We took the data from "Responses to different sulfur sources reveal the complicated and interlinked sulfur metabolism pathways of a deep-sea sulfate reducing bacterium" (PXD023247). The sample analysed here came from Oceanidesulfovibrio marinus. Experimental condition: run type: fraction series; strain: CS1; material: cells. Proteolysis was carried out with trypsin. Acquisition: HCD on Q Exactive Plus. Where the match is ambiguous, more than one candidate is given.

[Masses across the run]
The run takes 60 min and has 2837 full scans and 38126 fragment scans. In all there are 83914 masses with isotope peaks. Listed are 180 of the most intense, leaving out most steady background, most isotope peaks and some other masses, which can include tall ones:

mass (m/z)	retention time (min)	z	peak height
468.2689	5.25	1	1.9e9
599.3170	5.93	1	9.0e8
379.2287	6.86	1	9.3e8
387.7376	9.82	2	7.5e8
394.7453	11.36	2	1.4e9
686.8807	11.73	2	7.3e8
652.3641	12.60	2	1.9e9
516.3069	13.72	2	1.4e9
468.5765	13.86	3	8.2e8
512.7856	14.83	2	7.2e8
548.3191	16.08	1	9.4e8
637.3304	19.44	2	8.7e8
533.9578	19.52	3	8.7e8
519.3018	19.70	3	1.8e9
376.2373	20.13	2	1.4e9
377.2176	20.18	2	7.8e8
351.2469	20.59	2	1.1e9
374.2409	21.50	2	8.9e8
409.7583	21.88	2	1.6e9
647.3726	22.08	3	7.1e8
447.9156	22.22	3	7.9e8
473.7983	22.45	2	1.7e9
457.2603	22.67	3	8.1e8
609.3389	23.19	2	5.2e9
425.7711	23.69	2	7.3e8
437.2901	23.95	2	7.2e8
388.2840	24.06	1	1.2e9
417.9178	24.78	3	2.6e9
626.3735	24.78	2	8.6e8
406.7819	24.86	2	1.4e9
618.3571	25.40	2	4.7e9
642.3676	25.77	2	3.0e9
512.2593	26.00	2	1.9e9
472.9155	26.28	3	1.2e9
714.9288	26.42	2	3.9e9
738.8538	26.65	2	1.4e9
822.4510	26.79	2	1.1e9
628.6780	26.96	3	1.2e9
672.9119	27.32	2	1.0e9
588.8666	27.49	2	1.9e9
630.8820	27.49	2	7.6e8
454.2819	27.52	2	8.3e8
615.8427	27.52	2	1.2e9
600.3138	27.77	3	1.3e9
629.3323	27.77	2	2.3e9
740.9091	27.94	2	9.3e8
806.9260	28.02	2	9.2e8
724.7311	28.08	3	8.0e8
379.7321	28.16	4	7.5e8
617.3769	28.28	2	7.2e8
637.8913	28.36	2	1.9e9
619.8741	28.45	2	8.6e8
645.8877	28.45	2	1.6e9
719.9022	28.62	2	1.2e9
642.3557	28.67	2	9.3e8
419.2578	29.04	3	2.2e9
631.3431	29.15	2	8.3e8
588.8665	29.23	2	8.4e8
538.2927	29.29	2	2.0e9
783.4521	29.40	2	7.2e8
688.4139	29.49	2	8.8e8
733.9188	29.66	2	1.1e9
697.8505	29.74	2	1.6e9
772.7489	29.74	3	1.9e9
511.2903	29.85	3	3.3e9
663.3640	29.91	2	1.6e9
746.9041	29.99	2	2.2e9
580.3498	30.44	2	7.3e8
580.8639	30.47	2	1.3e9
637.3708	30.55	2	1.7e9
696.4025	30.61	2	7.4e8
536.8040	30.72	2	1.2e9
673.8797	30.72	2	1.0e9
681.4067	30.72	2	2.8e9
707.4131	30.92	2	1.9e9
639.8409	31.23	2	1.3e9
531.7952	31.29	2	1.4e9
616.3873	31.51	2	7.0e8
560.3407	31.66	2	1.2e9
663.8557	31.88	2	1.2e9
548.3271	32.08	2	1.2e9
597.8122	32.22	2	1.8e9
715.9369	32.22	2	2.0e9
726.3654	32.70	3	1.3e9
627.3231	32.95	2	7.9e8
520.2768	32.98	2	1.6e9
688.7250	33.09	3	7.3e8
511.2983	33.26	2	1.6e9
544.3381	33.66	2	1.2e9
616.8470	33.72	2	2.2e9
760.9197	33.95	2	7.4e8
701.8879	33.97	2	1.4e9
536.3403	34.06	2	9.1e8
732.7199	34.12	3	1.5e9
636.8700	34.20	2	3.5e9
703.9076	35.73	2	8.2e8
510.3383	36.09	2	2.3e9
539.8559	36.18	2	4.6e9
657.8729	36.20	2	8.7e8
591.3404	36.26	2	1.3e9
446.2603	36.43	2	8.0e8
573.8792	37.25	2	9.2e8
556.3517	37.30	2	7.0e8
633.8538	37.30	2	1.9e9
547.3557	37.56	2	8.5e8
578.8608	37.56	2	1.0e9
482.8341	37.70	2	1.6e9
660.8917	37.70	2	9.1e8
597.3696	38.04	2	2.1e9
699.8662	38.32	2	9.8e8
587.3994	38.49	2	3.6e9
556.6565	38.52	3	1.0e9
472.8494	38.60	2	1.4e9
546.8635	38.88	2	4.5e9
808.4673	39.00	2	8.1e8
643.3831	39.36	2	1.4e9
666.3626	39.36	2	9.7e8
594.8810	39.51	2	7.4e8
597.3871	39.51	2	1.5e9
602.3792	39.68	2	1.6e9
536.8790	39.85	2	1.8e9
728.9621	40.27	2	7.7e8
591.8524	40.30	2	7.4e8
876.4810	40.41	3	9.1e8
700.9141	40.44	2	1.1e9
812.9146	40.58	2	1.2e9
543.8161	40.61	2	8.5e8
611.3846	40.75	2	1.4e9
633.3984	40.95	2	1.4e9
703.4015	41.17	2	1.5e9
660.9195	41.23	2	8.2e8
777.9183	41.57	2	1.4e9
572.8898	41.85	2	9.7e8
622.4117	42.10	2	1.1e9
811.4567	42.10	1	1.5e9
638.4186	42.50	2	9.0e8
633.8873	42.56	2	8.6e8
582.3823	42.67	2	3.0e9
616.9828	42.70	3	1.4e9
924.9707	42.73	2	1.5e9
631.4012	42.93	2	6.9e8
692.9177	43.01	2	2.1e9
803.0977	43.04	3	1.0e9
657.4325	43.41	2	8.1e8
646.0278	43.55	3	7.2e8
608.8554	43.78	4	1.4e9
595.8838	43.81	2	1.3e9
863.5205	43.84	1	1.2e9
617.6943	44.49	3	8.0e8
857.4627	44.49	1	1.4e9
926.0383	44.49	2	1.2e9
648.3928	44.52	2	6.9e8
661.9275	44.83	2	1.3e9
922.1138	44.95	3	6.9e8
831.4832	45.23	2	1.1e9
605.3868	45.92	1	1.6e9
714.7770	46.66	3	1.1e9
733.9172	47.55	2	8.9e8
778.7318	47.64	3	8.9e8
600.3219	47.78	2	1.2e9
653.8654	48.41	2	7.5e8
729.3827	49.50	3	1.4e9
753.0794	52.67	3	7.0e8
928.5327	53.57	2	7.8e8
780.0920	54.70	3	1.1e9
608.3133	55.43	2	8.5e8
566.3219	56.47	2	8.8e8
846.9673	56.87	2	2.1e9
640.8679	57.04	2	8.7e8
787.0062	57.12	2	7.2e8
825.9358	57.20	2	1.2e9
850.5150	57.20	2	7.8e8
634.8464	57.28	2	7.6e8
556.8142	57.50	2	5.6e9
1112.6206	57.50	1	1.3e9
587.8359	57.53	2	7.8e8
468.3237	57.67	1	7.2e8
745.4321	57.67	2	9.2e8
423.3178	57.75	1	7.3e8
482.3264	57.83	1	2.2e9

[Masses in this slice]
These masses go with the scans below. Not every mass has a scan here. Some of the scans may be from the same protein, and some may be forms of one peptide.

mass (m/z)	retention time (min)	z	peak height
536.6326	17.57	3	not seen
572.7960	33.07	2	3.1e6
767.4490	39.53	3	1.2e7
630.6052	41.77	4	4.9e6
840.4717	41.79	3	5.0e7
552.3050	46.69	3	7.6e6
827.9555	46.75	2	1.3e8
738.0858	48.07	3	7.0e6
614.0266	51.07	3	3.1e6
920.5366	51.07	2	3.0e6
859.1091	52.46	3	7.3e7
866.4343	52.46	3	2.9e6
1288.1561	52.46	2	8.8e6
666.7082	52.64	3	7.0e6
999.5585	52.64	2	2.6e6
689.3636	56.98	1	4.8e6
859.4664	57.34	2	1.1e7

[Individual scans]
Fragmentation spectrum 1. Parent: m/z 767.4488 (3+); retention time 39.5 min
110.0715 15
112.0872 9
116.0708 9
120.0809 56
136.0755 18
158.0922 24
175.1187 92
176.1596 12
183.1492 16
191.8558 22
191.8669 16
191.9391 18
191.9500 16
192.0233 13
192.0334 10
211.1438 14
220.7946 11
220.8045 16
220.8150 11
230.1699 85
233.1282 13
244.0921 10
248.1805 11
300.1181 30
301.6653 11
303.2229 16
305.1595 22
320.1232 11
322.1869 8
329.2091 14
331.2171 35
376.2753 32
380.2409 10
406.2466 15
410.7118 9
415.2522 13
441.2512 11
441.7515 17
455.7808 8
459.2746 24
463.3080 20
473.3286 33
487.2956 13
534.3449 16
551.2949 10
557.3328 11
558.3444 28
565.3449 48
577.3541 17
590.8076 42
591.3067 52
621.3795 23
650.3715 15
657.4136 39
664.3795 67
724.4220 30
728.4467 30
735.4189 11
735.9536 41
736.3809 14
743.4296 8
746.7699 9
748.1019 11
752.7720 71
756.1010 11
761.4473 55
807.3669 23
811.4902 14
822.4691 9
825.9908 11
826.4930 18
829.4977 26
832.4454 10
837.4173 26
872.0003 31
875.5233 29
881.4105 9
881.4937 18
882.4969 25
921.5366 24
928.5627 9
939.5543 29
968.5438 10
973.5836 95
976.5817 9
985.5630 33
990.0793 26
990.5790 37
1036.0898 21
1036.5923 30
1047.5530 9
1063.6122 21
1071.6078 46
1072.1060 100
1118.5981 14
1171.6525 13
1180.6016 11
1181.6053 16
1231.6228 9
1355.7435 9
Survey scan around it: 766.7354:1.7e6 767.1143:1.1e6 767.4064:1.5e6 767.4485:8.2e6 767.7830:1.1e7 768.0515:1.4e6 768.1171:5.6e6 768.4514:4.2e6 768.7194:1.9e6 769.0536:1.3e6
Call: [+229.1629]-TQVVATVNERPILVQTFR 0.99
Peak labels: 112.0872 -> imm(R-NH3); 120.0809 -> imm(F); 158.0922 -> y1-NH3+; 175.1187 -> y1+; 183.1492 -> int PI-CO; 211.1438 -> int PI; 230.1699 -> whole tag; 244.0921 -> int NE; 303.2229 -> a1+; 305.1595 -> y2-NH3+; 322.1869 -> y2+; 331.2171 -> b1+; 459.2746 -> b2+; 487.2956 -> y8++; 551.2949 -> y4+; 558.3444 -> b3+; 565.3449 -> y9++; 657.4136 -> b4+; 664.3795 -> b10++; 728.4467 -> b5+; 761.4473 -> precursor-H2O+++; 811.4902 -> b6-H2O+; 822.4691 -> y14++; 825.9908 -> b13++; 826.4930 -> b13++ M+1; 829.4977 -> b6+; 872.0003 -> y15++; 875.5233 -> b14++; 921.5366 -> y16++; 928.5627 -> b7+; 939.5543 -> b15++; 973.5836 -> y8+; 985.5630 -> y17++; 990.0793 -> b16++; 990.5790 -> b16++ M+1; 1063.6122 -> b17++; 1171.6525 -> b9+; 1355.7435 -> y11-NH3+

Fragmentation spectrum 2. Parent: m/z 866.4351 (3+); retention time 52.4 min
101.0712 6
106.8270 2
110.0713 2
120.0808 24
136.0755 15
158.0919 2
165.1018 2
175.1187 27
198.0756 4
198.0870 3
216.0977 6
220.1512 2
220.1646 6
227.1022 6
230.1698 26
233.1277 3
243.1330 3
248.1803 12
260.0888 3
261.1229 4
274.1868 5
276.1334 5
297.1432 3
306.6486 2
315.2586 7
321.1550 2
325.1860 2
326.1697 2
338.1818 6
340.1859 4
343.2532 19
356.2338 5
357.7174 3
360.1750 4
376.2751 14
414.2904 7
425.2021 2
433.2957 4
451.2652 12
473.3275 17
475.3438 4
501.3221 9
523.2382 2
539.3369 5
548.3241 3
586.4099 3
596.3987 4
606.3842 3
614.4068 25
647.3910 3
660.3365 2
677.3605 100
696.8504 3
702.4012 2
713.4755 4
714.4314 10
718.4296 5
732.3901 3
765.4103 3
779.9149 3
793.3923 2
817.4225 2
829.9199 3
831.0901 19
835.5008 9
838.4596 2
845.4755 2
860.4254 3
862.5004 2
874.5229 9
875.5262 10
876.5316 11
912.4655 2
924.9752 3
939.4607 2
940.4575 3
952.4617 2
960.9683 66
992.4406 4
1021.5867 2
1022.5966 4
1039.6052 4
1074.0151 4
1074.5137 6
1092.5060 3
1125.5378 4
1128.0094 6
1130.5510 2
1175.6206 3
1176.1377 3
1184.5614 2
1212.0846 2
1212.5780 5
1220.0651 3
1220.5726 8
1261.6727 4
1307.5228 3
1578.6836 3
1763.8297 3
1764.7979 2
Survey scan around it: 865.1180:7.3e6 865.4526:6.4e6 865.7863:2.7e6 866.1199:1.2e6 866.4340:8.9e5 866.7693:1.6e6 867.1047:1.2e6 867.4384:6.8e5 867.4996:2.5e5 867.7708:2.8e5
Call: [+229.1629]-IASLPYFQSQSGQFDPELYR and a sodium ion in place of a proton (+21.982 Da), position not fixed by the fragments 0.90
Peak labels: 101.0712 -> imm(Q); 120.0808 -> imm(F); 136.0755 -> imm(Y); 158.0919 -> y1-NH3+; 175.1187 -> y1+; 198.0870 -> int QS-H2O; 216.0977 -> int QS; 227.1022 -> int PE; 230.1698 -> whole tag; 233.1277 -> int PY-CO; 243.1330 -> int EL; 261.1229 -> int PY; 276.1334 -> int FQ; 315.2586 -> a1+; 321.1550 -> y2-NH3+; 338.1818 -> y2+; 340.1859 -> int PEL; 343.2532 -> b1+; 414.2904 -> b2+; 451.2652 -> y3+; 473.3275 -> a3+; 501.3221 -> b3+; 586.4099 -> a4+; 596.3987 -> b4-H2O+; 614.4068 -> b4+; 660.3365 -> y5-NH3+; 677.3605 -> y5+; 860.4254 -> precursor-H2O+++; 874.5229 -> b6+; 875.5262 -> b6+ M+1; 876.5316 -> b6+ M+2; 992.4406 -> y16++; 1021.5867 -> b7+; 1092.5060 -> y18++

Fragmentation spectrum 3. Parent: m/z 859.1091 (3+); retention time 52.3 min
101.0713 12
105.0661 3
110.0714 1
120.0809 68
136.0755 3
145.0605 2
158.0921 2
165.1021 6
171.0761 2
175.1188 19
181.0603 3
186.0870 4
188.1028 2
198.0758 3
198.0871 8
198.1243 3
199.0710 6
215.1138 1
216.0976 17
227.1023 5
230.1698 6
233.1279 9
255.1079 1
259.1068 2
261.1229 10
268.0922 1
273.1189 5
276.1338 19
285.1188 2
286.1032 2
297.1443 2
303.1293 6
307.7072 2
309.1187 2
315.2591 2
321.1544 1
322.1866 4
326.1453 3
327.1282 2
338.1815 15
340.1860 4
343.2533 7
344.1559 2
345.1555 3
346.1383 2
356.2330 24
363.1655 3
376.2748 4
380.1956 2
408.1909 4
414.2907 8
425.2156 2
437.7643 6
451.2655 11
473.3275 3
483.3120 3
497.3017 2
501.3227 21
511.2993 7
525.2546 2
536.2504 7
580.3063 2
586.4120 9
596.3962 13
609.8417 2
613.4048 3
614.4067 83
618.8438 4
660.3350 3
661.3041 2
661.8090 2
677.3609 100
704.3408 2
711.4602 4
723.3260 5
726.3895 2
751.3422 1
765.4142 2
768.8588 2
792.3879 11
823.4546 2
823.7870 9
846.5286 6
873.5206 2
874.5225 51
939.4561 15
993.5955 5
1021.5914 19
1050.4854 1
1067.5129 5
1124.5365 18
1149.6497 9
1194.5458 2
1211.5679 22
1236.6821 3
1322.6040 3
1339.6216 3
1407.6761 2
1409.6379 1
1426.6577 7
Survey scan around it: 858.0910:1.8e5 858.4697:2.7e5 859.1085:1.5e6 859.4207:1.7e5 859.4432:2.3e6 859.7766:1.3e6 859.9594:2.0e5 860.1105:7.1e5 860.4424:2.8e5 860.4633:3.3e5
Compared with scan 2, this peptide measures about 21.98 Da lighter. The peaks in common include that scan's b3+, b4+, b6+, b7+, y1+, y2+, y3+ and y5+.
Call: [+229.1629]-IASLPYFQSQSGQFDPELYR 0.99
Peak labels: 101.0713 -> imm(Q); 120.0809 -> imm(F); 136.0755 -> imm(Y); 145.0605 -> int SG; 158.0921 -> y1-NH3+; 175.1188 -> y1+; 186.0870 -> int GQ; 188.1028 -> int QS-CO; 198.0871 -> int QS-H2O; 216.0976 -> int QS; 227.1023 -> int PE; 230.1698 -> whole tag; 233.1279 -> int PY-CO; 255.1079 -> int QSG-H2O; 261.1229 -> int PY; 273.1189 -> int QSG; 276.1338 -> int FQ; 285.1188 -> int SQS-H2O; 303.1293 -> int SQS; 315.2591 -> a1+; 321.1544 -> y2-NH3+; 326.1453 -> int QSQ-H2O; 338.1815 -> y2+; 340.1860 -> int PEL; 343.2533 -> b1+; 344.1559 -> int QSQ; 345.1555 -> int FQS-H2O; 363.1655 -> int FQS; 408.1909 -> int PYF; 414.2907 -> b2+; 451.2655 -> y3+; 473.3275 -> a3+; 483.3120 -> b3-H2O+; 501.3227 -> b3+; 525.2546 -> y8-H2O++; 536.2504 -> int PYFQ; 580.3063 -> y4+; 586.4120 -> a4+; 596.3962 -> b4-H2O+; 614.4067 -> b4+; 660.3350 -> y5-NH3+; 661.8090 -> y11-NH3++; 677.3609 -> y5+; 711.4602 -> b5+; 751.3422 -> int PYFQSQ; 768.8588 -> y13-H2O++; 792.3879 -> y6+; 846.5286 -> a6+; 874.5225 -> b6+; 939.4561 -> y7+; 993.5955 -> a7+; 1021.5914 -> b7+; 1050.4854 -> y8-NH3+; 1067.5129 -> y8+; 1124.5365 -> y9+; 1149.6497 -> b8+; 1194.5458 -> y10-NH3+; 1211.5679 -> y10+; 1236.6821 -> b9+; 1322.6040 -> y11-NH3+; 1339.6216 -> y11+; 1409.6379 -> y12-NH3+; 1426.6577 -> y12+

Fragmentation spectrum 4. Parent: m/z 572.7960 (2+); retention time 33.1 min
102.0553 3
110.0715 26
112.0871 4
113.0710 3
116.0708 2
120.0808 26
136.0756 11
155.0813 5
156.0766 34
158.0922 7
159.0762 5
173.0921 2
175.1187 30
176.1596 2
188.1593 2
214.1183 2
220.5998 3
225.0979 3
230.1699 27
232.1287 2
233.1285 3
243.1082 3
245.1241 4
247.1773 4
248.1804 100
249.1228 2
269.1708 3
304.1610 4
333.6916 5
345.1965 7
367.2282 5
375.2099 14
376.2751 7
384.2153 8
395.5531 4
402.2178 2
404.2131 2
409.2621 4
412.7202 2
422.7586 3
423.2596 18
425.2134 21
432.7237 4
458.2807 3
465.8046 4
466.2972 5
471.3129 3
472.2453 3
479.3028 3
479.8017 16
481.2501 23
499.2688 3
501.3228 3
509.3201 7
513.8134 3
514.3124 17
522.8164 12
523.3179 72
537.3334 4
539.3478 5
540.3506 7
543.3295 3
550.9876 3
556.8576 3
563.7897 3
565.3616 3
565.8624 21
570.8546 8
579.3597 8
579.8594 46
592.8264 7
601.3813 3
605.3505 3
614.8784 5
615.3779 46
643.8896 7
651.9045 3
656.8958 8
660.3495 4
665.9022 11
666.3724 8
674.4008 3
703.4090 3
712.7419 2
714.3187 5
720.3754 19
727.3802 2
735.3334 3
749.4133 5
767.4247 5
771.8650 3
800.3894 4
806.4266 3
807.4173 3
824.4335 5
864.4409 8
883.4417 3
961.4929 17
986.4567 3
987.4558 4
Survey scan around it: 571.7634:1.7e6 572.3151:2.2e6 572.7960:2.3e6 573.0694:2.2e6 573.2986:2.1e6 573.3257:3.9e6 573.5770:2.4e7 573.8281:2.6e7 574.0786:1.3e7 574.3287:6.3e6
Call: [+229.1629]-DLFDYSR 0.98
Peak labels: 112.0871 -> imm(R-NH3); 120.0808 -> imm(F); 136.0756 -> imm(Y); 158.0922 -> y1-NH3+; 175.1187 -> y1+; 230.1699 -> whole tag; 245.1241 -> y2-NH3+; 345.1965 -> b1+; 425.2134 -> y3+; 458.2807 -> b2+; 563.7897 -> precursor-H2O++; 605.3505 -> b3+; 720.3754 -> b4+; 800.3894 -> y6+; 883.4417 -> b5+

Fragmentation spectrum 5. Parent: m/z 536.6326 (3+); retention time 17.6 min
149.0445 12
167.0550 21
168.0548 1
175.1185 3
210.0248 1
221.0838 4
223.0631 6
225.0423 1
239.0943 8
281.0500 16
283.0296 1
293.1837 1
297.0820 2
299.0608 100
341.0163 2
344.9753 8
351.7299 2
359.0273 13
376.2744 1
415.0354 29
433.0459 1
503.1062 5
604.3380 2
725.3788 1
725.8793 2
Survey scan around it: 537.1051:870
Call: [+229.1629]-K[+229.1629]DEFTQPER 0.90
Peak labels: 175.1185 -> y1+; 351.7299 -> b2++; 604.3380 -> b6++

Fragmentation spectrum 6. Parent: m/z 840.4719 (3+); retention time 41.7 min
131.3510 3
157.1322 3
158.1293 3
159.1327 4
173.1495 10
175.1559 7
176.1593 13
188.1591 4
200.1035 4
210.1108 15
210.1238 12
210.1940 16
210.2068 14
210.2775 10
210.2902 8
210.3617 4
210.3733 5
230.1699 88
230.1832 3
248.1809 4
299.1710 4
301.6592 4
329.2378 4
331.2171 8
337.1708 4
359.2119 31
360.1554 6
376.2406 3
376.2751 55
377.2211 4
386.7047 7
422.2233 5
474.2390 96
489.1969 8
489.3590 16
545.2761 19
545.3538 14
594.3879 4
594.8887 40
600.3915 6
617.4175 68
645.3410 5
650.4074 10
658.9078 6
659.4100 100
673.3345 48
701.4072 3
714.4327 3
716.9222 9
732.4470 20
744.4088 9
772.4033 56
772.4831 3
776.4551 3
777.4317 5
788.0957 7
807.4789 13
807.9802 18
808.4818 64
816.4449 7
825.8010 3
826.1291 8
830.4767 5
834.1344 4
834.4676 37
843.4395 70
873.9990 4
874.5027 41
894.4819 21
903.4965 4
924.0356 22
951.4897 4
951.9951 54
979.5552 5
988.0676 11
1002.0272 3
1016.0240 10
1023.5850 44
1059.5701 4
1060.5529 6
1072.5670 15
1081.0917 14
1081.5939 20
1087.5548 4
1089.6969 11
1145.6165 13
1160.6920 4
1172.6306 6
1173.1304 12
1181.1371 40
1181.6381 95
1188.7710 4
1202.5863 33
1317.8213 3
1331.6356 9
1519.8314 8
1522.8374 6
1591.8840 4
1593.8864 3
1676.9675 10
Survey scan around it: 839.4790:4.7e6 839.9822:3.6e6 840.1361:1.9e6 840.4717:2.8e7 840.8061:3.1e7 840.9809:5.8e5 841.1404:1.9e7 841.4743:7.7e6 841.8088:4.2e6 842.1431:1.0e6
Call: [+229.1629]-EDAQVAPFDEVK[+229.1629]DQLK[+229.1629] 0.99
Peak labels: 200.1035 -> int AQ; 230.1699 -> whole tag; 299.1710 -> int AQV; 331.2171 -> a1+; 359.2119 -> b1+; 360.1554 -> int PFD; 376.2751 -> y1+; 474.2390 -> b2+; 489.1969 -> int PFDE; 489.3590 -> y2+; 545.2761 -> b3+; 545.3538 -> y5++; 594.8887 -> y6++; 600.3915 -> y3-NH3+; 617.4175 -> y3+; 645.3410 -> a4+; 650.4074 -> y7-H2O++; 659.4100 -> y7++; 673.3345 -> b4+; 701.4072 -> int DEVK[+229.1629]; 714.4327 -> y4-H2O+; 716.9222 -> y8++; 732.4470 -> y4+; 744.4088 -> a5+; 772.4033 -> b5+; 830.4767 -> y10-NH3++; 834.4676 -> precursor-H2O+++; 843.4395 -> b6+; 874.5027 -> y11++; 894.4819 -> b12++; 924.0356 -> y12++; 951.9951 -> b13++; 979.5552 -> y13-NH3++; 988.0676 -> y13++; 1016.0240 -> b14++; 1023.5850 -> y14++; 1059.5701 -> a8+; 1072.5670 -> b15++; 1081.0917 -> y15++; 1081.5939 -> y15++ M+1; 1087.5548 -> b8+; 1089.6969 -> y5+; 1188.7710 -> y6+; 1202.5863 -> b9+; 1317.8213 -> y7+; 1331.6356 -> b10+; 1676.9675 -> y10+

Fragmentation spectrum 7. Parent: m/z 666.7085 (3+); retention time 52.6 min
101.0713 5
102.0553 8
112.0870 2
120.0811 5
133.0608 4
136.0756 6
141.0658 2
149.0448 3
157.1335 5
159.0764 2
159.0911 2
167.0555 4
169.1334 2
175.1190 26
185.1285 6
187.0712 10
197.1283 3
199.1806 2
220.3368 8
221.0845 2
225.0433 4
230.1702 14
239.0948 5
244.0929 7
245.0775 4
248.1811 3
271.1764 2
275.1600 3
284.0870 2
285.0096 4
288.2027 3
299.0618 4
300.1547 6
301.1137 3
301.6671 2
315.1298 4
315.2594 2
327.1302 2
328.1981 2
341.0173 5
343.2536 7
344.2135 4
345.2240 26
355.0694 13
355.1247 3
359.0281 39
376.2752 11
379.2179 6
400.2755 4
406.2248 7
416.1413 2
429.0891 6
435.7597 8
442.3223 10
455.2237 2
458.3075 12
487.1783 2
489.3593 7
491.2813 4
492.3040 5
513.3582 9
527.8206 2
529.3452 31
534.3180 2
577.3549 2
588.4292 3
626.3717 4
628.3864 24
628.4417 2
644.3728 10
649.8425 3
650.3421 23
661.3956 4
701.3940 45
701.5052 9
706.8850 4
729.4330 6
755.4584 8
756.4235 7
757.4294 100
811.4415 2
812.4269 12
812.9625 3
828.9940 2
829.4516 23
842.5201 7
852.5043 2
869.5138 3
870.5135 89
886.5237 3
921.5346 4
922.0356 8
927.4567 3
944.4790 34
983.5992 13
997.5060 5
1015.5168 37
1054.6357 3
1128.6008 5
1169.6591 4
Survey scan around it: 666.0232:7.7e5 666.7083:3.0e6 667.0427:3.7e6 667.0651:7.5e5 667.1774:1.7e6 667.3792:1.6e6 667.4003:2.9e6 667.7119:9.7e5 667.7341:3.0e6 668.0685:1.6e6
Call: [+229.1629]-LVADELLADQGN[+0.9840]ALGIR 0.99
Peak labels: 101.0713 -> imm(Q); 102.0553 -> imm(E); 112.0870 -> imm(R-NH3); 157.1335 -> int LA-CO; 159.0764 -> int AD-CO; 175.1190 -> y1+; 185.1285 -> int LA; 187.0712 -> int AD; 230.1702 -> whole tag; 244.0929 -> int DQ; 245.0775 -> int DE; 271.1764 -> y2-NH3+; 288.2027 -> y2+; 300.1547 -> int LAD; 301.1137 -> int DQG; 315.1298 -> int ADQ; 315.2594 -> a1+; 328.1981 -> y3-NH3+; 343.2536 -> b1+; 345.2240 -> y3+; 416.1413 -> int DQGN[+0.9840]; 442.3223 -> b2+; 458.3075 -> y4+; 513.3582 -> b3+; 529.3452 -> y5+; 628.3864 -> b4+; 644.3728 -> y6+; 701.3940 -> y7+; 729.4330 -> a5+; 757.4294 -> b5+; 812.4269 -> y8-NH3+; 829.4516 -> y8+; 842.5201 -> a6+; 852.5043 -> b6-H2O+; 870.5135 -> b6+; 927.4567 -> y9-NH3+; 944.4790 -> y9+; 983.5992 -> b7+; 997.5060 -> y10-H2O+; 1015.5168 -> y10+; 1054.6357 -> b8+; 1128.6008 -> y11+; 1169.6591 -> b9+

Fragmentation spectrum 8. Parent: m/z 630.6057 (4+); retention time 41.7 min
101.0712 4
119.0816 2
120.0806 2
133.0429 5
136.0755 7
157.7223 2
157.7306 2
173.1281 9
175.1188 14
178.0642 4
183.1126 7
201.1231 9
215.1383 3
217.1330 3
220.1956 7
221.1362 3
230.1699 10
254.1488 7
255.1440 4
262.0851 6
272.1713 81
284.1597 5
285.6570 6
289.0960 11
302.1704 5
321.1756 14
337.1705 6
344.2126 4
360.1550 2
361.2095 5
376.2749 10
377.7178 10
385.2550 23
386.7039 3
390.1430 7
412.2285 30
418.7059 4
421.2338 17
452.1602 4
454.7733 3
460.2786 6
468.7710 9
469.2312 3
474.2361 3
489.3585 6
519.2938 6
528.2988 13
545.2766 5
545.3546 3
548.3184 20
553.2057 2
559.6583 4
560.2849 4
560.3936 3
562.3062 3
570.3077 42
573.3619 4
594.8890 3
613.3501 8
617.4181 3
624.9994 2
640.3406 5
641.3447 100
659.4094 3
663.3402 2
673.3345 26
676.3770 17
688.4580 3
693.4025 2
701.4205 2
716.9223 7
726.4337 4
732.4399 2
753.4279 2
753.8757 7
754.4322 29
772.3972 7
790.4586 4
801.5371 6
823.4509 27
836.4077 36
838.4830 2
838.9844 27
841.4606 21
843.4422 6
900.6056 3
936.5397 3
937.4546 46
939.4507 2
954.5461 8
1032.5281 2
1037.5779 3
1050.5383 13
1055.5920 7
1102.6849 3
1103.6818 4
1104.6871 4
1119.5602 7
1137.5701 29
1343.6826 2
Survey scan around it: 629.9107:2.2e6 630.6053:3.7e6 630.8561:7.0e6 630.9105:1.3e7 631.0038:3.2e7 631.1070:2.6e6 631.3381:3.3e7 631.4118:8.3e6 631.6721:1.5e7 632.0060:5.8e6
The same neutral mass as scan 6, at another charge and at about the same time. Recurring here: scan 6's y1+, y2+, y3+, y4+, y5++, y6++, y7++ and y8++.
Call: [+229.1629]-EDAQVAPFDEVK[+229.1629]DQLK[+229.1629] 0.90
Peak labels: 101.0712 -> imm(Q); 120.0806 -> imm(F); 230.1699 -> whole tag; 376.2749 -> y1+; 474.2361 -> b2+; 489.3585 -> y2+; 545.2766 -> b3+; 545.3546 -> y5++; 559.6583 -> y10+++; 594.8890 -> y6++; 617.4181 -> y3+; 659.4094 -> y7++; 673.3345 -> b4+; 716.9223 -> y8++; 732.4399 -> y4+; 772.3972 -> b5+; 790.4586 -> y9++; 838.9844 -> y10++; 843.4422 -> b6+
Likely interfering peptide: [+229.1629]-MVIQALK[+229.1629] (2+), giving 460.2786 -> b2+; 560.3936 -> y3+; 573.3619 -> b3+; 688.4580 -> y4+; 701.4205 -> b4+; 801.5371 -> y5+; 900.6056 -> y6+

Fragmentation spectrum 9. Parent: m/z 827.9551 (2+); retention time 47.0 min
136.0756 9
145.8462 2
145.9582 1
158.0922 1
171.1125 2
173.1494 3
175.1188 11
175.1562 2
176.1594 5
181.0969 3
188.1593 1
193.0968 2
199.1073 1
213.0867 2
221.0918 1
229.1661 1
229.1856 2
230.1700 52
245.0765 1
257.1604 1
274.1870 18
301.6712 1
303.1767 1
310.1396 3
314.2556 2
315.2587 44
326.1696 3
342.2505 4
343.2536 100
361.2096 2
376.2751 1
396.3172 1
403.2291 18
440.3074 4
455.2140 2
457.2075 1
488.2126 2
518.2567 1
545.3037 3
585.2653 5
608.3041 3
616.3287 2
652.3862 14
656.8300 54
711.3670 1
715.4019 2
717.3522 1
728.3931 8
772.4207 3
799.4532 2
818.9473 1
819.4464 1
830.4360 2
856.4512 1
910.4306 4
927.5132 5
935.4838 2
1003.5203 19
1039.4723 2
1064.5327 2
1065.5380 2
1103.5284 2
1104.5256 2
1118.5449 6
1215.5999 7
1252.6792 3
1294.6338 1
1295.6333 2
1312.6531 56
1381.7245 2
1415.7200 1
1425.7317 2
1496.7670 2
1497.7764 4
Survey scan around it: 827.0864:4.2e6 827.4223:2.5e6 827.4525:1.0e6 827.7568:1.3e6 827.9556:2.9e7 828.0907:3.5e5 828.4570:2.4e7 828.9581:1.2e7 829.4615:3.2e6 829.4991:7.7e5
Call: [+229.1629]-LPPDFQPLDEVR 0.99
Peak labels: 158.0922 -> y1-NH3+; 175.1188 -> y1+; 213.0867 -> int PD; 230.1700 -> whole tag; 245.0765 -> int DE; 257.1604 -> y2-NH3+; 274.1870 -> y2+; 310.1396 -> int PPD; 315.2587 -> a1+; 326.1696 -> int PLD; 343.2536 -> b1+; 403.2291 -> y3+; 440.3074 -> b2+; 455.2140 -> int PLDE; 457.2075 -> int PPDF; 488.2126 -> int PDFQ; 518.2567 -> y4+; 585.2653 -> int PPDFQ; 608.3041 -> y10++; 652.3862 -> b4+; 656.8300 -> y11++; 711.3670 -> y6-NH3+; 728.3931 -> y6+; 799.4532 -> b5+; 818.9473 -> precursor-H2O++; 819.4464 -> precursor-NH3++; 856.4512 -> y7+; 927.5132 -> b6+; 1003.5203 -> y8+; 1118.5449 -> y9+; 1215.5999 -> y10+; 1252.6792 -> b9+; 1294.6338 -> y11-H2O+; 1295.6333 -> y11-NH3+; 1312.6531 -> y11+; 1381.7245 -> b10+

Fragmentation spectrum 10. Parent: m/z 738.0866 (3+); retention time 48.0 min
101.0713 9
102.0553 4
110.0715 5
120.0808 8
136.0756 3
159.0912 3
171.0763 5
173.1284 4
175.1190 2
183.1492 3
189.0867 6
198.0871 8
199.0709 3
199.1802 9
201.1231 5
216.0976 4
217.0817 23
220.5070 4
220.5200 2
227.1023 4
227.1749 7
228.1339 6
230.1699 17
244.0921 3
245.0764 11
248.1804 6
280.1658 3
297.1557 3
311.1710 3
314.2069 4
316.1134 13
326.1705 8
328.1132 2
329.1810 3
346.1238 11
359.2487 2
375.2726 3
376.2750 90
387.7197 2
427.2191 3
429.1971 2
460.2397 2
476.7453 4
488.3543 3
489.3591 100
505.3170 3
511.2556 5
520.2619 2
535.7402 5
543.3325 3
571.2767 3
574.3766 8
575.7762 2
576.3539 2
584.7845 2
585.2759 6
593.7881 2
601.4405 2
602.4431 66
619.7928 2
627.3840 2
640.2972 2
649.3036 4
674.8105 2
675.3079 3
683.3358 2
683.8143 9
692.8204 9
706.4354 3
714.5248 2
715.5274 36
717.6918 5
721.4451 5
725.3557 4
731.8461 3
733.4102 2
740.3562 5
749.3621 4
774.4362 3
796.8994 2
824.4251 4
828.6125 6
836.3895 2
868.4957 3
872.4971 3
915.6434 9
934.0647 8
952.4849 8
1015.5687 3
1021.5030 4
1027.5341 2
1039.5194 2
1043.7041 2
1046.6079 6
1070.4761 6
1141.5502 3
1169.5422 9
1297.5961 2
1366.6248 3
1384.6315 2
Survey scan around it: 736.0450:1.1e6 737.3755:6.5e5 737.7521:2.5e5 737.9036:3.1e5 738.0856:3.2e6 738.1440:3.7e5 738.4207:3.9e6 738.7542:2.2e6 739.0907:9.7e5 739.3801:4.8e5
Call: TDEPLDRDQVQSLLLLK[+229.1629] 0.99
Peak labels: 101.0713 -> imm(Q); 102.0553 -> imm(E); 173.1284 -> int SL-CO; 189.0867 -> a2+; 198.0871 -> int QS-H2O; 199.0709 -> b2-H2O+; 199.1802 -> int LL-CO; 201.1231 -> int SL; 216.0976 -> int QS; 217.0817 -> b2+; 227.1023 -> int EP; 227.1749 -> int LL; 228.1339 -> int QV; 230.1699 -> whole tag; 244.0921 -> int DQ; 245.0764 -> int DE; 311.1710 -> int QSL-H2O; 314.2069 -> int SLL; 326.1705 -> int PLD; 328.1132 -> b3-H2O+; 329.1810 -> int QSL; 346.1238 -> b3+; 359.2487 -> y1-NH3+; 376.2750 -> y1+; 489.3591 -> y2+; 535.7402 -> b9++; 585.2759 -> b10++; 602.4431 -> y3+; 640.2972 -> b11-H2O++; 649.3036 -> b11++; 683.8143 -> b12-H2O++; 692.8204 -> b12++; 715.5274 -> y4+; 725.3557 -> int PLDRDQ; 740.3562 -> b13-H2O++; 749.3621 -> b13++; 796.8994 -> b14-H2O++; 828.6125 -> y5+; 915.6434 -> y6+; 934.0647 -> y14++; 1043.7041 -> y7+; 1070.4761 -> b9+; 1141.5502 -> a10+; 1169.5422 -> b10+; 1297.5961 -> b11+; 1366.6248 -> b12-H2O+; 1384.6315 -> b12+

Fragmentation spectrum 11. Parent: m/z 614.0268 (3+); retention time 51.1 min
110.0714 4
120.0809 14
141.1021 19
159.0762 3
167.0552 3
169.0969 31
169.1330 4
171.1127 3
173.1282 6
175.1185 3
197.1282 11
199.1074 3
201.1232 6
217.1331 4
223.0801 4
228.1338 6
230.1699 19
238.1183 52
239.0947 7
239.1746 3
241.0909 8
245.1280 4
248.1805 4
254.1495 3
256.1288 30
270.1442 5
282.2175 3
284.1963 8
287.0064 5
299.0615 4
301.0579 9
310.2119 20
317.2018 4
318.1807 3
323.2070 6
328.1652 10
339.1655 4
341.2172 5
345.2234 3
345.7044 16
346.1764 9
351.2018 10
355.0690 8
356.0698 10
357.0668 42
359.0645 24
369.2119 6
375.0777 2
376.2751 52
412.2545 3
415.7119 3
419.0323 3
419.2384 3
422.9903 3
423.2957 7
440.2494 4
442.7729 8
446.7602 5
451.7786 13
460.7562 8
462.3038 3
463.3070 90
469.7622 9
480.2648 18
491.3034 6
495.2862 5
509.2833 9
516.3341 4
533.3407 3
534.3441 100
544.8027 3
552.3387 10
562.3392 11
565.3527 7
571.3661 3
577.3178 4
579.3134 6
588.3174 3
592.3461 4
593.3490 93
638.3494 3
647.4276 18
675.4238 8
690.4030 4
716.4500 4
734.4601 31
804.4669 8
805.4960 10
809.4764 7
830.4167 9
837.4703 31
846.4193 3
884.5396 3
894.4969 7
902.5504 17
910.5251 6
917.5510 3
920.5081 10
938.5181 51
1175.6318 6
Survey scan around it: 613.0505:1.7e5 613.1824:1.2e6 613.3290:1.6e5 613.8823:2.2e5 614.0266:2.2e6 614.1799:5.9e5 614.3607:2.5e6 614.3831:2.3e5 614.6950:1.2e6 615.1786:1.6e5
Call: [+229.1629]-SYLPFTPASLASK[+229.1629] 0.99
Peak labels: 120.0809 -> imm(F); 141.1021 -> int PA-CO; 159.0762 -> int AS; 169.0969 -> int PA; 171.1127 -> int TP-CO; 173.1282 -> int SL-CO; 199.1074 -> int TP; 201.1232 -> int SL; 217.1331 -> int PF-CO; 230.1699 -> whole tag; 238.1183 -> int PAS-H2O; 245.1280 -> int PF; 256.1288 -> int PAS; 270.1442 -> int TPA; 317.2018 -> b1+; 328.1652 -> int PFT-H2O; 346.1764 -> int PFT; 369.2119 -> int PASL; 376.2751 -> y1+; 440.2494 -> int PASLA; 442.7729 -> y7-H2O++; 451.7786 -> y7++; 463.3070 -> y2+; 480.2648 -> b2+; 516.3341 -> y3-H2O+; 534.3441 -> y3+; 565.3527 -> a3+; 593.3490 -> b3+; 647.4276 -> y4+; 690.4030 -> b4+; 716.4500 -> y5-H2O+; 734.4601 -> y5+; 805.4960 -> y6+; 809.4764 -> a5+; 837.4703 -> b5+; 884.5396 -> y7-H2O+; 902.5504 -> y7+; 910.5251 -> a6+; 920.5081 -> b6-H2O+; 938.5181 -> b6+; 1175.6318 -> b9-H2O+

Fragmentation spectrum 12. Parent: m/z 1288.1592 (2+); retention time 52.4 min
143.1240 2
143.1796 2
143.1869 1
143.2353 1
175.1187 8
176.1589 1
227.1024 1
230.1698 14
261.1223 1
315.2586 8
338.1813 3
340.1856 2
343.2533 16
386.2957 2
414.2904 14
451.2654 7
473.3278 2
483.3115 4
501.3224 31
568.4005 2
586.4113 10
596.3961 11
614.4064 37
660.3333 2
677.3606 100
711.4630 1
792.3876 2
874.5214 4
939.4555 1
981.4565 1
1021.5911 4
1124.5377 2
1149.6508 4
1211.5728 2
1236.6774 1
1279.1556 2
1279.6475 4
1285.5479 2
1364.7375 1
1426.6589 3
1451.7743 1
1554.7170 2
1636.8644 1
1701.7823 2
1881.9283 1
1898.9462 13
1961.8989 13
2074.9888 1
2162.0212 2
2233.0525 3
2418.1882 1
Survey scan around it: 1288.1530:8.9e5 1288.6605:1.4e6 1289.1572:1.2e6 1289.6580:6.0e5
Same neutral mass as scan 3, at another charge and at about the same time. Shared peaks include that scan's y2+, y3+, y5+, y6+, y7+, y9+, y10+ and y12+.
Call: [+229.1629]-IASLPYFQSQSGQFDPELYR 0.99
Peak labels: 175.1187 -> y1+; 227.1024 -> int PE; 230.1698 -> whole tag; 261.1223 -> int PY; 315.2586 -> a1+; 338.1813 -> y2+; 340.1856 -> int PEL; 343.2533 -> b1+; 386.2957 -> a2+; 414.2904 -> b2+; 451.2654 -> y3+; 473.3278 -> a3+; 483.3115 -> b3-H2O+; 501.3224 -> b3+; 586.4113 -> a4+; 596.3961 -> b4-H2O+; 614.4064 -> b4+; 660.3333 -> y5-NH3+; 677.3606 -> y5+; 711.4630 -> b5+; 792.3876 -> y6+; 874.5214 -> b6+; 939.4555 -> y7+; 981.4565 -> y16++; 1021.5911 -> b7+; 1124.5377 -> y9+; 1149.6508 -> b8+; 1211.5728 -> y10+; 1236.6774 -> b9+; 1279.1556 -> precursor-H2O++; 1279.6475 -> precursor-NH3++; 1364.7375 -> b10+; 1426.6589 -> y12+; 1451.7743 -> b11+; 1554.7170 -> y13+; 1636.8644 -> b13+; 1701.7823 -> y14+; 1881.9283 -> b15-NH3+; 1898.9462 -> b15+; 1961.8989 -> y16+; 2074.9888 -> y17+; 2162.0212 -> y18+; 2233.0525 -> y19+

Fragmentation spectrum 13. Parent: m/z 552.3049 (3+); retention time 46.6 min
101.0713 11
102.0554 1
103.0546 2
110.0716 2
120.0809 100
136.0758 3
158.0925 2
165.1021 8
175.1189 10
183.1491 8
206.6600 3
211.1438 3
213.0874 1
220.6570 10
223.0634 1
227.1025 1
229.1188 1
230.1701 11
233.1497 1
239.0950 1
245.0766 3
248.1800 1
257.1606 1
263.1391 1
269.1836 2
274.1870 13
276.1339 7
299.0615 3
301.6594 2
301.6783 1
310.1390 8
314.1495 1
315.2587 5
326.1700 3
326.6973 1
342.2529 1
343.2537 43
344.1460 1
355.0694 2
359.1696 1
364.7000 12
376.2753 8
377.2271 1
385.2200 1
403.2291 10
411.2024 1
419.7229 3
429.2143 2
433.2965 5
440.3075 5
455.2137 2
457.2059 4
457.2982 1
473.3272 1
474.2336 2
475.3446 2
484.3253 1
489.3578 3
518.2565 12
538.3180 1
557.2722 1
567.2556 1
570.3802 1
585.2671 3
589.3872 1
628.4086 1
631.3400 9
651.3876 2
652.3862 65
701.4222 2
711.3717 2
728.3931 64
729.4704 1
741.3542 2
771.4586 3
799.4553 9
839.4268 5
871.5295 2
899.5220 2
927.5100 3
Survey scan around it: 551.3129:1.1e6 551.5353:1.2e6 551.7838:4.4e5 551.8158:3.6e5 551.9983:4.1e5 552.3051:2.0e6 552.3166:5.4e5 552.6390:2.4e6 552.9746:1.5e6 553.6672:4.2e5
The same neutral mass as scan 9, in a different charge state and at about the same time. Shared peaks include scan 9's b4+, b5+, b6+, y1+, y2+, y3+, y4+ and y6+.
Call: [+229.1629]-LPPDFQPLDEVR 0.99
Peak labels: 101.0713 -> imm(Q); 102.0554 -> imm(E); 120.0809 -> imm(F); 158.0925 -> y1-NH3+; 175.1189 -> y1+; 183.1491 -> int PL-CO; 211.1438 -> int PL; 213.0874 -> int PD; 229.1188 -> int LD; 230.1701 -> whole tag; 245.0766 -> int DE; 257.1606 -> y2-NH3+; 274.1870 -> y2+; 276.1339 -> int FQ; 310.1390 -> int PPD; 315.2587 -> a1+; 326.1700 -> int PLD; 343.2537 -> b1+; 344.1460 -> int DEV; 364.7000 -> y6++; 385.2200 -> y3-H2O+; 403.2291 -> y3+; 419.7229 -> y7-H2O++; 440.3075 -> b2+; 455.2137 -> int PLDE; 457.2059 -> int PPDF; 518.2565 -> y4+; 585.2671 -> int PPDFQ; 631.3400 -> y5+; 652.3862 -> b4+; 711.3717 -> y6-NH3+; 728.3931 -> y6+; 771.4586 -> a5+; 799.4553 -> b5+; 839.4268 -> y7-NH3+; 899.5220 -> a6+; 927.5100 -> b6+

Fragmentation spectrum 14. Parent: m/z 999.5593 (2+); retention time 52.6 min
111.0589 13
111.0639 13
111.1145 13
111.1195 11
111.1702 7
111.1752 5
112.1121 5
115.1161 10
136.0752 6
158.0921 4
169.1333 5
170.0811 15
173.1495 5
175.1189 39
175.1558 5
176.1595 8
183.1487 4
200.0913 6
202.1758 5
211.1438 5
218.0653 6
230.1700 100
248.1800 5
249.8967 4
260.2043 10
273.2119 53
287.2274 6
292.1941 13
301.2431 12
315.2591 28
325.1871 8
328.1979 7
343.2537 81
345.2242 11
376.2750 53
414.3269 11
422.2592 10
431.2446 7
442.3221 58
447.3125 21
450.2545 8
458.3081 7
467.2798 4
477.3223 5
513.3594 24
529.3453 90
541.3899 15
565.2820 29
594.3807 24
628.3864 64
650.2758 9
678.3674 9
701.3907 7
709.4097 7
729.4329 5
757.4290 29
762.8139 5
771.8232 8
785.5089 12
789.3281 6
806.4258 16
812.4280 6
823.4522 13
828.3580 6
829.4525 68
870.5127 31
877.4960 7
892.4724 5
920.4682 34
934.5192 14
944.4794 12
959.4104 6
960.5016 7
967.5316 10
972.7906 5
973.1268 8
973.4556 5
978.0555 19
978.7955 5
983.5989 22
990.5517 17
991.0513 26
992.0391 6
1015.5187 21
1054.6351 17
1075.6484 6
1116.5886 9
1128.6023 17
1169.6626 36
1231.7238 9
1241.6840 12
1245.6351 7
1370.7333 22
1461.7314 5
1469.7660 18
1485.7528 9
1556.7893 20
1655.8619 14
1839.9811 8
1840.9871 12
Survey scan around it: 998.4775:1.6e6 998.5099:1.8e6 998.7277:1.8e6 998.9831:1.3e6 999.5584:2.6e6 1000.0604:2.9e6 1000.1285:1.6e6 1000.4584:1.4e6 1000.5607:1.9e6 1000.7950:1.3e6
Same neutral mass as scan 7, at another charge and at about the same time. The peaks in common include that scan's y3+, y4+, y5+, y7+, y8+, y9+, y10+ and y11+.
Call: [+229.1629]-LVADELLADQGN[+0.9840]ALGIR 0.99
Peak labels: 158.0921 -> y1-NH3+; 175.1189 -> y1+; 230.1700 -> whole tag; 315.2591 -> a1+; 328.1979 -> y3-NH3+; 343.2537 -> b1+; 345.2242 -> y3+; 414.3269 -> a2+; 442.3221 -> b2+; 458.3081 -> y4+; 513.3594 -> b3+; 529.3453 -> y5+; 628.3864 -> b4+; 701.3907 -> y7+; 729.4329 -> a5+; 757.4290 -> b5+; 812.4280 -> y8-NH3+; 829.4525 -> y8+; 870.5127 -> b6+; 944.4794 -> y9+; 983.5989 -> b7+; 990.5517 -> precursor-H2O++; 991.0513 -> precursor-NH3++; 1015.5187 -> y10+; 1054.6351 -> b8+; 1128.6023 -> y11+; 1169.6626 -> b9+; 1241.6840 -> y12+; 1370.7333 -> y13+; 1469.7660 -> b12+; 1485.7528 -> y14+; 1556.7893 -> y15+; 1655.8619 -> y16+

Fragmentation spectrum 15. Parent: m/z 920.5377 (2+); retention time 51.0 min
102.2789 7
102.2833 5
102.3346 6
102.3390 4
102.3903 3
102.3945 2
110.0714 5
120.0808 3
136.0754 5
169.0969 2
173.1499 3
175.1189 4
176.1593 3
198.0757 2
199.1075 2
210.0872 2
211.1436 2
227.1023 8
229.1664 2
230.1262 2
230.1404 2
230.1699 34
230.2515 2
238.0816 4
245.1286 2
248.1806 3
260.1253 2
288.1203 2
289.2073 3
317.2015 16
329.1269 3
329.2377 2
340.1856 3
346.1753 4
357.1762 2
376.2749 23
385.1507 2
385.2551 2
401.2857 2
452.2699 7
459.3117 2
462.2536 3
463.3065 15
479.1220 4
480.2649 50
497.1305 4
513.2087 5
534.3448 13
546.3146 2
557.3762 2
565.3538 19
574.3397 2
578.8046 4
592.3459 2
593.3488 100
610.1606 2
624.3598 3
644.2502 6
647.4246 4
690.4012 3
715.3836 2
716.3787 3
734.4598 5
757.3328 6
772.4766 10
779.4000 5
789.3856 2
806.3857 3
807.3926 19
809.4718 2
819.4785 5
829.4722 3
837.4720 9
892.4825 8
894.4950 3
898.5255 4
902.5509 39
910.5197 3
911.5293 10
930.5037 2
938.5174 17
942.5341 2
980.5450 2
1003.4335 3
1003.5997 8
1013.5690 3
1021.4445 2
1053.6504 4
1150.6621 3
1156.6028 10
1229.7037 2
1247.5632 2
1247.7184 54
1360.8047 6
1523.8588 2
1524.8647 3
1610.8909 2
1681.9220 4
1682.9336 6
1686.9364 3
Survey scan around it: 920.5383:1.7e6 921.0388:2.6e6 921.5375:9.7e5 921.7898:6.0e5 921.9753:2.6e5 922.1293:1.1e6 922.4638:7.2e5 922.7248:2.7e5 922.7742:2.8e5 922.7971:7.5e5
Same neutral mass as scan 11, in a different charge state and at about the same time. The peaks in common include scan 11's b5+, b6+, y1+, y2+, y3+, y4+, y5+ and y7+.
Call: [+229.1629]-SYLPFTPASLASK[+229.1629] 0.99
Peak labels: 120.0808 -> imm(F); 136.0754 -> imm(Y); 169.0969 -> int PA; 199.1075 -> int TP; 211.1436 -> int LP; 230.1699 -> whole tag; 245.1286 -> int PF; 289.2073 -> a1+; 317.2015 -> b1+; 346.1753 -> int PFT; 357.1762 -> int TPAS; 376.2749 -> y1+; 452.2699 -> a2+; 462.2536 -> b2-H2O+; 463.3065 -> y2+; 480.2649 -> b2+; 534.3448 -> y3+; 565.3538 -> a3+; 593.3488 -> b3+; 624.3598 -> y10++; 647.4246 -> y4+; 690.4012 -> b4+; 734.4598 -> y5+; 809.4718 -> a5+; 837.4720 -> b5+; 902.5509 -> y7+; 910.5197 -> a6+; 911.5293 -> precursor-H2O++; 938.5174 -> b6+; 1003.5997 -> y8+; 1150.6621 -> y9+; 1229.7037 -> y10-H2O+; 1247.7184 -> y10+; 1360.8047 -> y11+; 1523.8588 -> y12+; 1524.8647 -> y12+ M+1

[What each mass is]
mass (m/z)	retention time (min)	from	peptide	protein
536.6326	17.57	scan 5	[+229.1629]-K[+229.1629]DEFTQPER	Periplasmic chaperone PpiD (A0A6P1ZM27)
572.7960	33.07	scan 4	[+229.1629]-DLFDYSR	Periplasmic chaperone PpiD (A0A6P1ZM27)
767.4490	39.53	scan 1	[+229.1629]-TQVVATVNERPILVQTFR	Periplasmic chaperone PpiD (A0A6P1ZM27)
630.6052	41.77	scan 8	[+229.1629]-EDAQVAPFDEVK[+229.1629]DQLK[+229.1629]	Periplasmic chaperone PpiD (A0A6P1ZM27)
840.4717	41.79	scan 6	[+229.1629]-EDAQVAPFDEVK[+229.1629]DQLK[+229.1629]	Periplasmic chaperone PpiD (A0A6P1ZM27)
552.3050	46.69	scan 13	[+229.1629]-LPPDFQPLDEVR	Periplasmic chaperone PpiD (A0A6P1ZM27)
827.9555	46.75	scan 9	[+229.1629]-LPPDFQPLDEVR	Periplasmic chaperone PpiD (A0A6P1ZM27)
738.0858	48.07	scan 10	TDEPLDRDQVQSLLLLK[+229.1629]	Periplasmic chaperone PpiD (A0A6P1ZM27)
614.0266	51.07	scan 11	[+229.1629]-SYLPFTPASLASK[+229.1629]	Periplasmic chaperone PpiD (A0A6P1ZM27)
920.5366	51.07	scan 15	[+229.1629]-SYLPFTPASLASK[+229.1629]	Periplasmic chaperone PpiD (A0A6P1ZM27)
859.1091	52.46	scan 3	[+229.1629]-IASLPYFQSQSGQFDPELYR	Periplasmic chaperone PpiD (A0A6P1ZM27)
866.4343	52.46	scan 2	[+229.1629]-IASLPYFQSQSGQFDPELYR, carrying a sodium ion in place of a proton (+21.982 Da) at an undetermined site	Periplasmic chaperone PpiD (A0A6P1ZM27)
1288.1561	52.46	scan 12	[+229.1629]-IASLPYFQSQSGQFDPELYR	Periplasmic chaperone PpiD (A0A6P1ZM27)
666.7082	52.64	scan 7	[+229.1629]-LVADELLADQGN[+0.9840]ALGIR	Periplasmic chaperone PpiD (A0A6P1ZM27)
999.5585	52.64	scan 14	[+229.1629]-LVADELLADQGN[+0.9840]ALGIR	Periplasmic chaperone PpiD (A0A6P1ZM27)
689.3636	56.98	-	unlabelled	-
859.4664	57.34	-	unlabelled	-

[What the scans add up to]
- Scans 1, 2, 3, 4, 5, 6, 7, 8, 9, 10, 11, 12, 13, 14 and 15: 9 peptides of Periplasmic chaperone PpiD (DQK91_00200, A0A6P1ZM27). These scans cover residues 38-55, 90-106, 116-135, 178-184, 230-242, 258-266, 368-383, 426-442 and 477-488 of its 630 residues.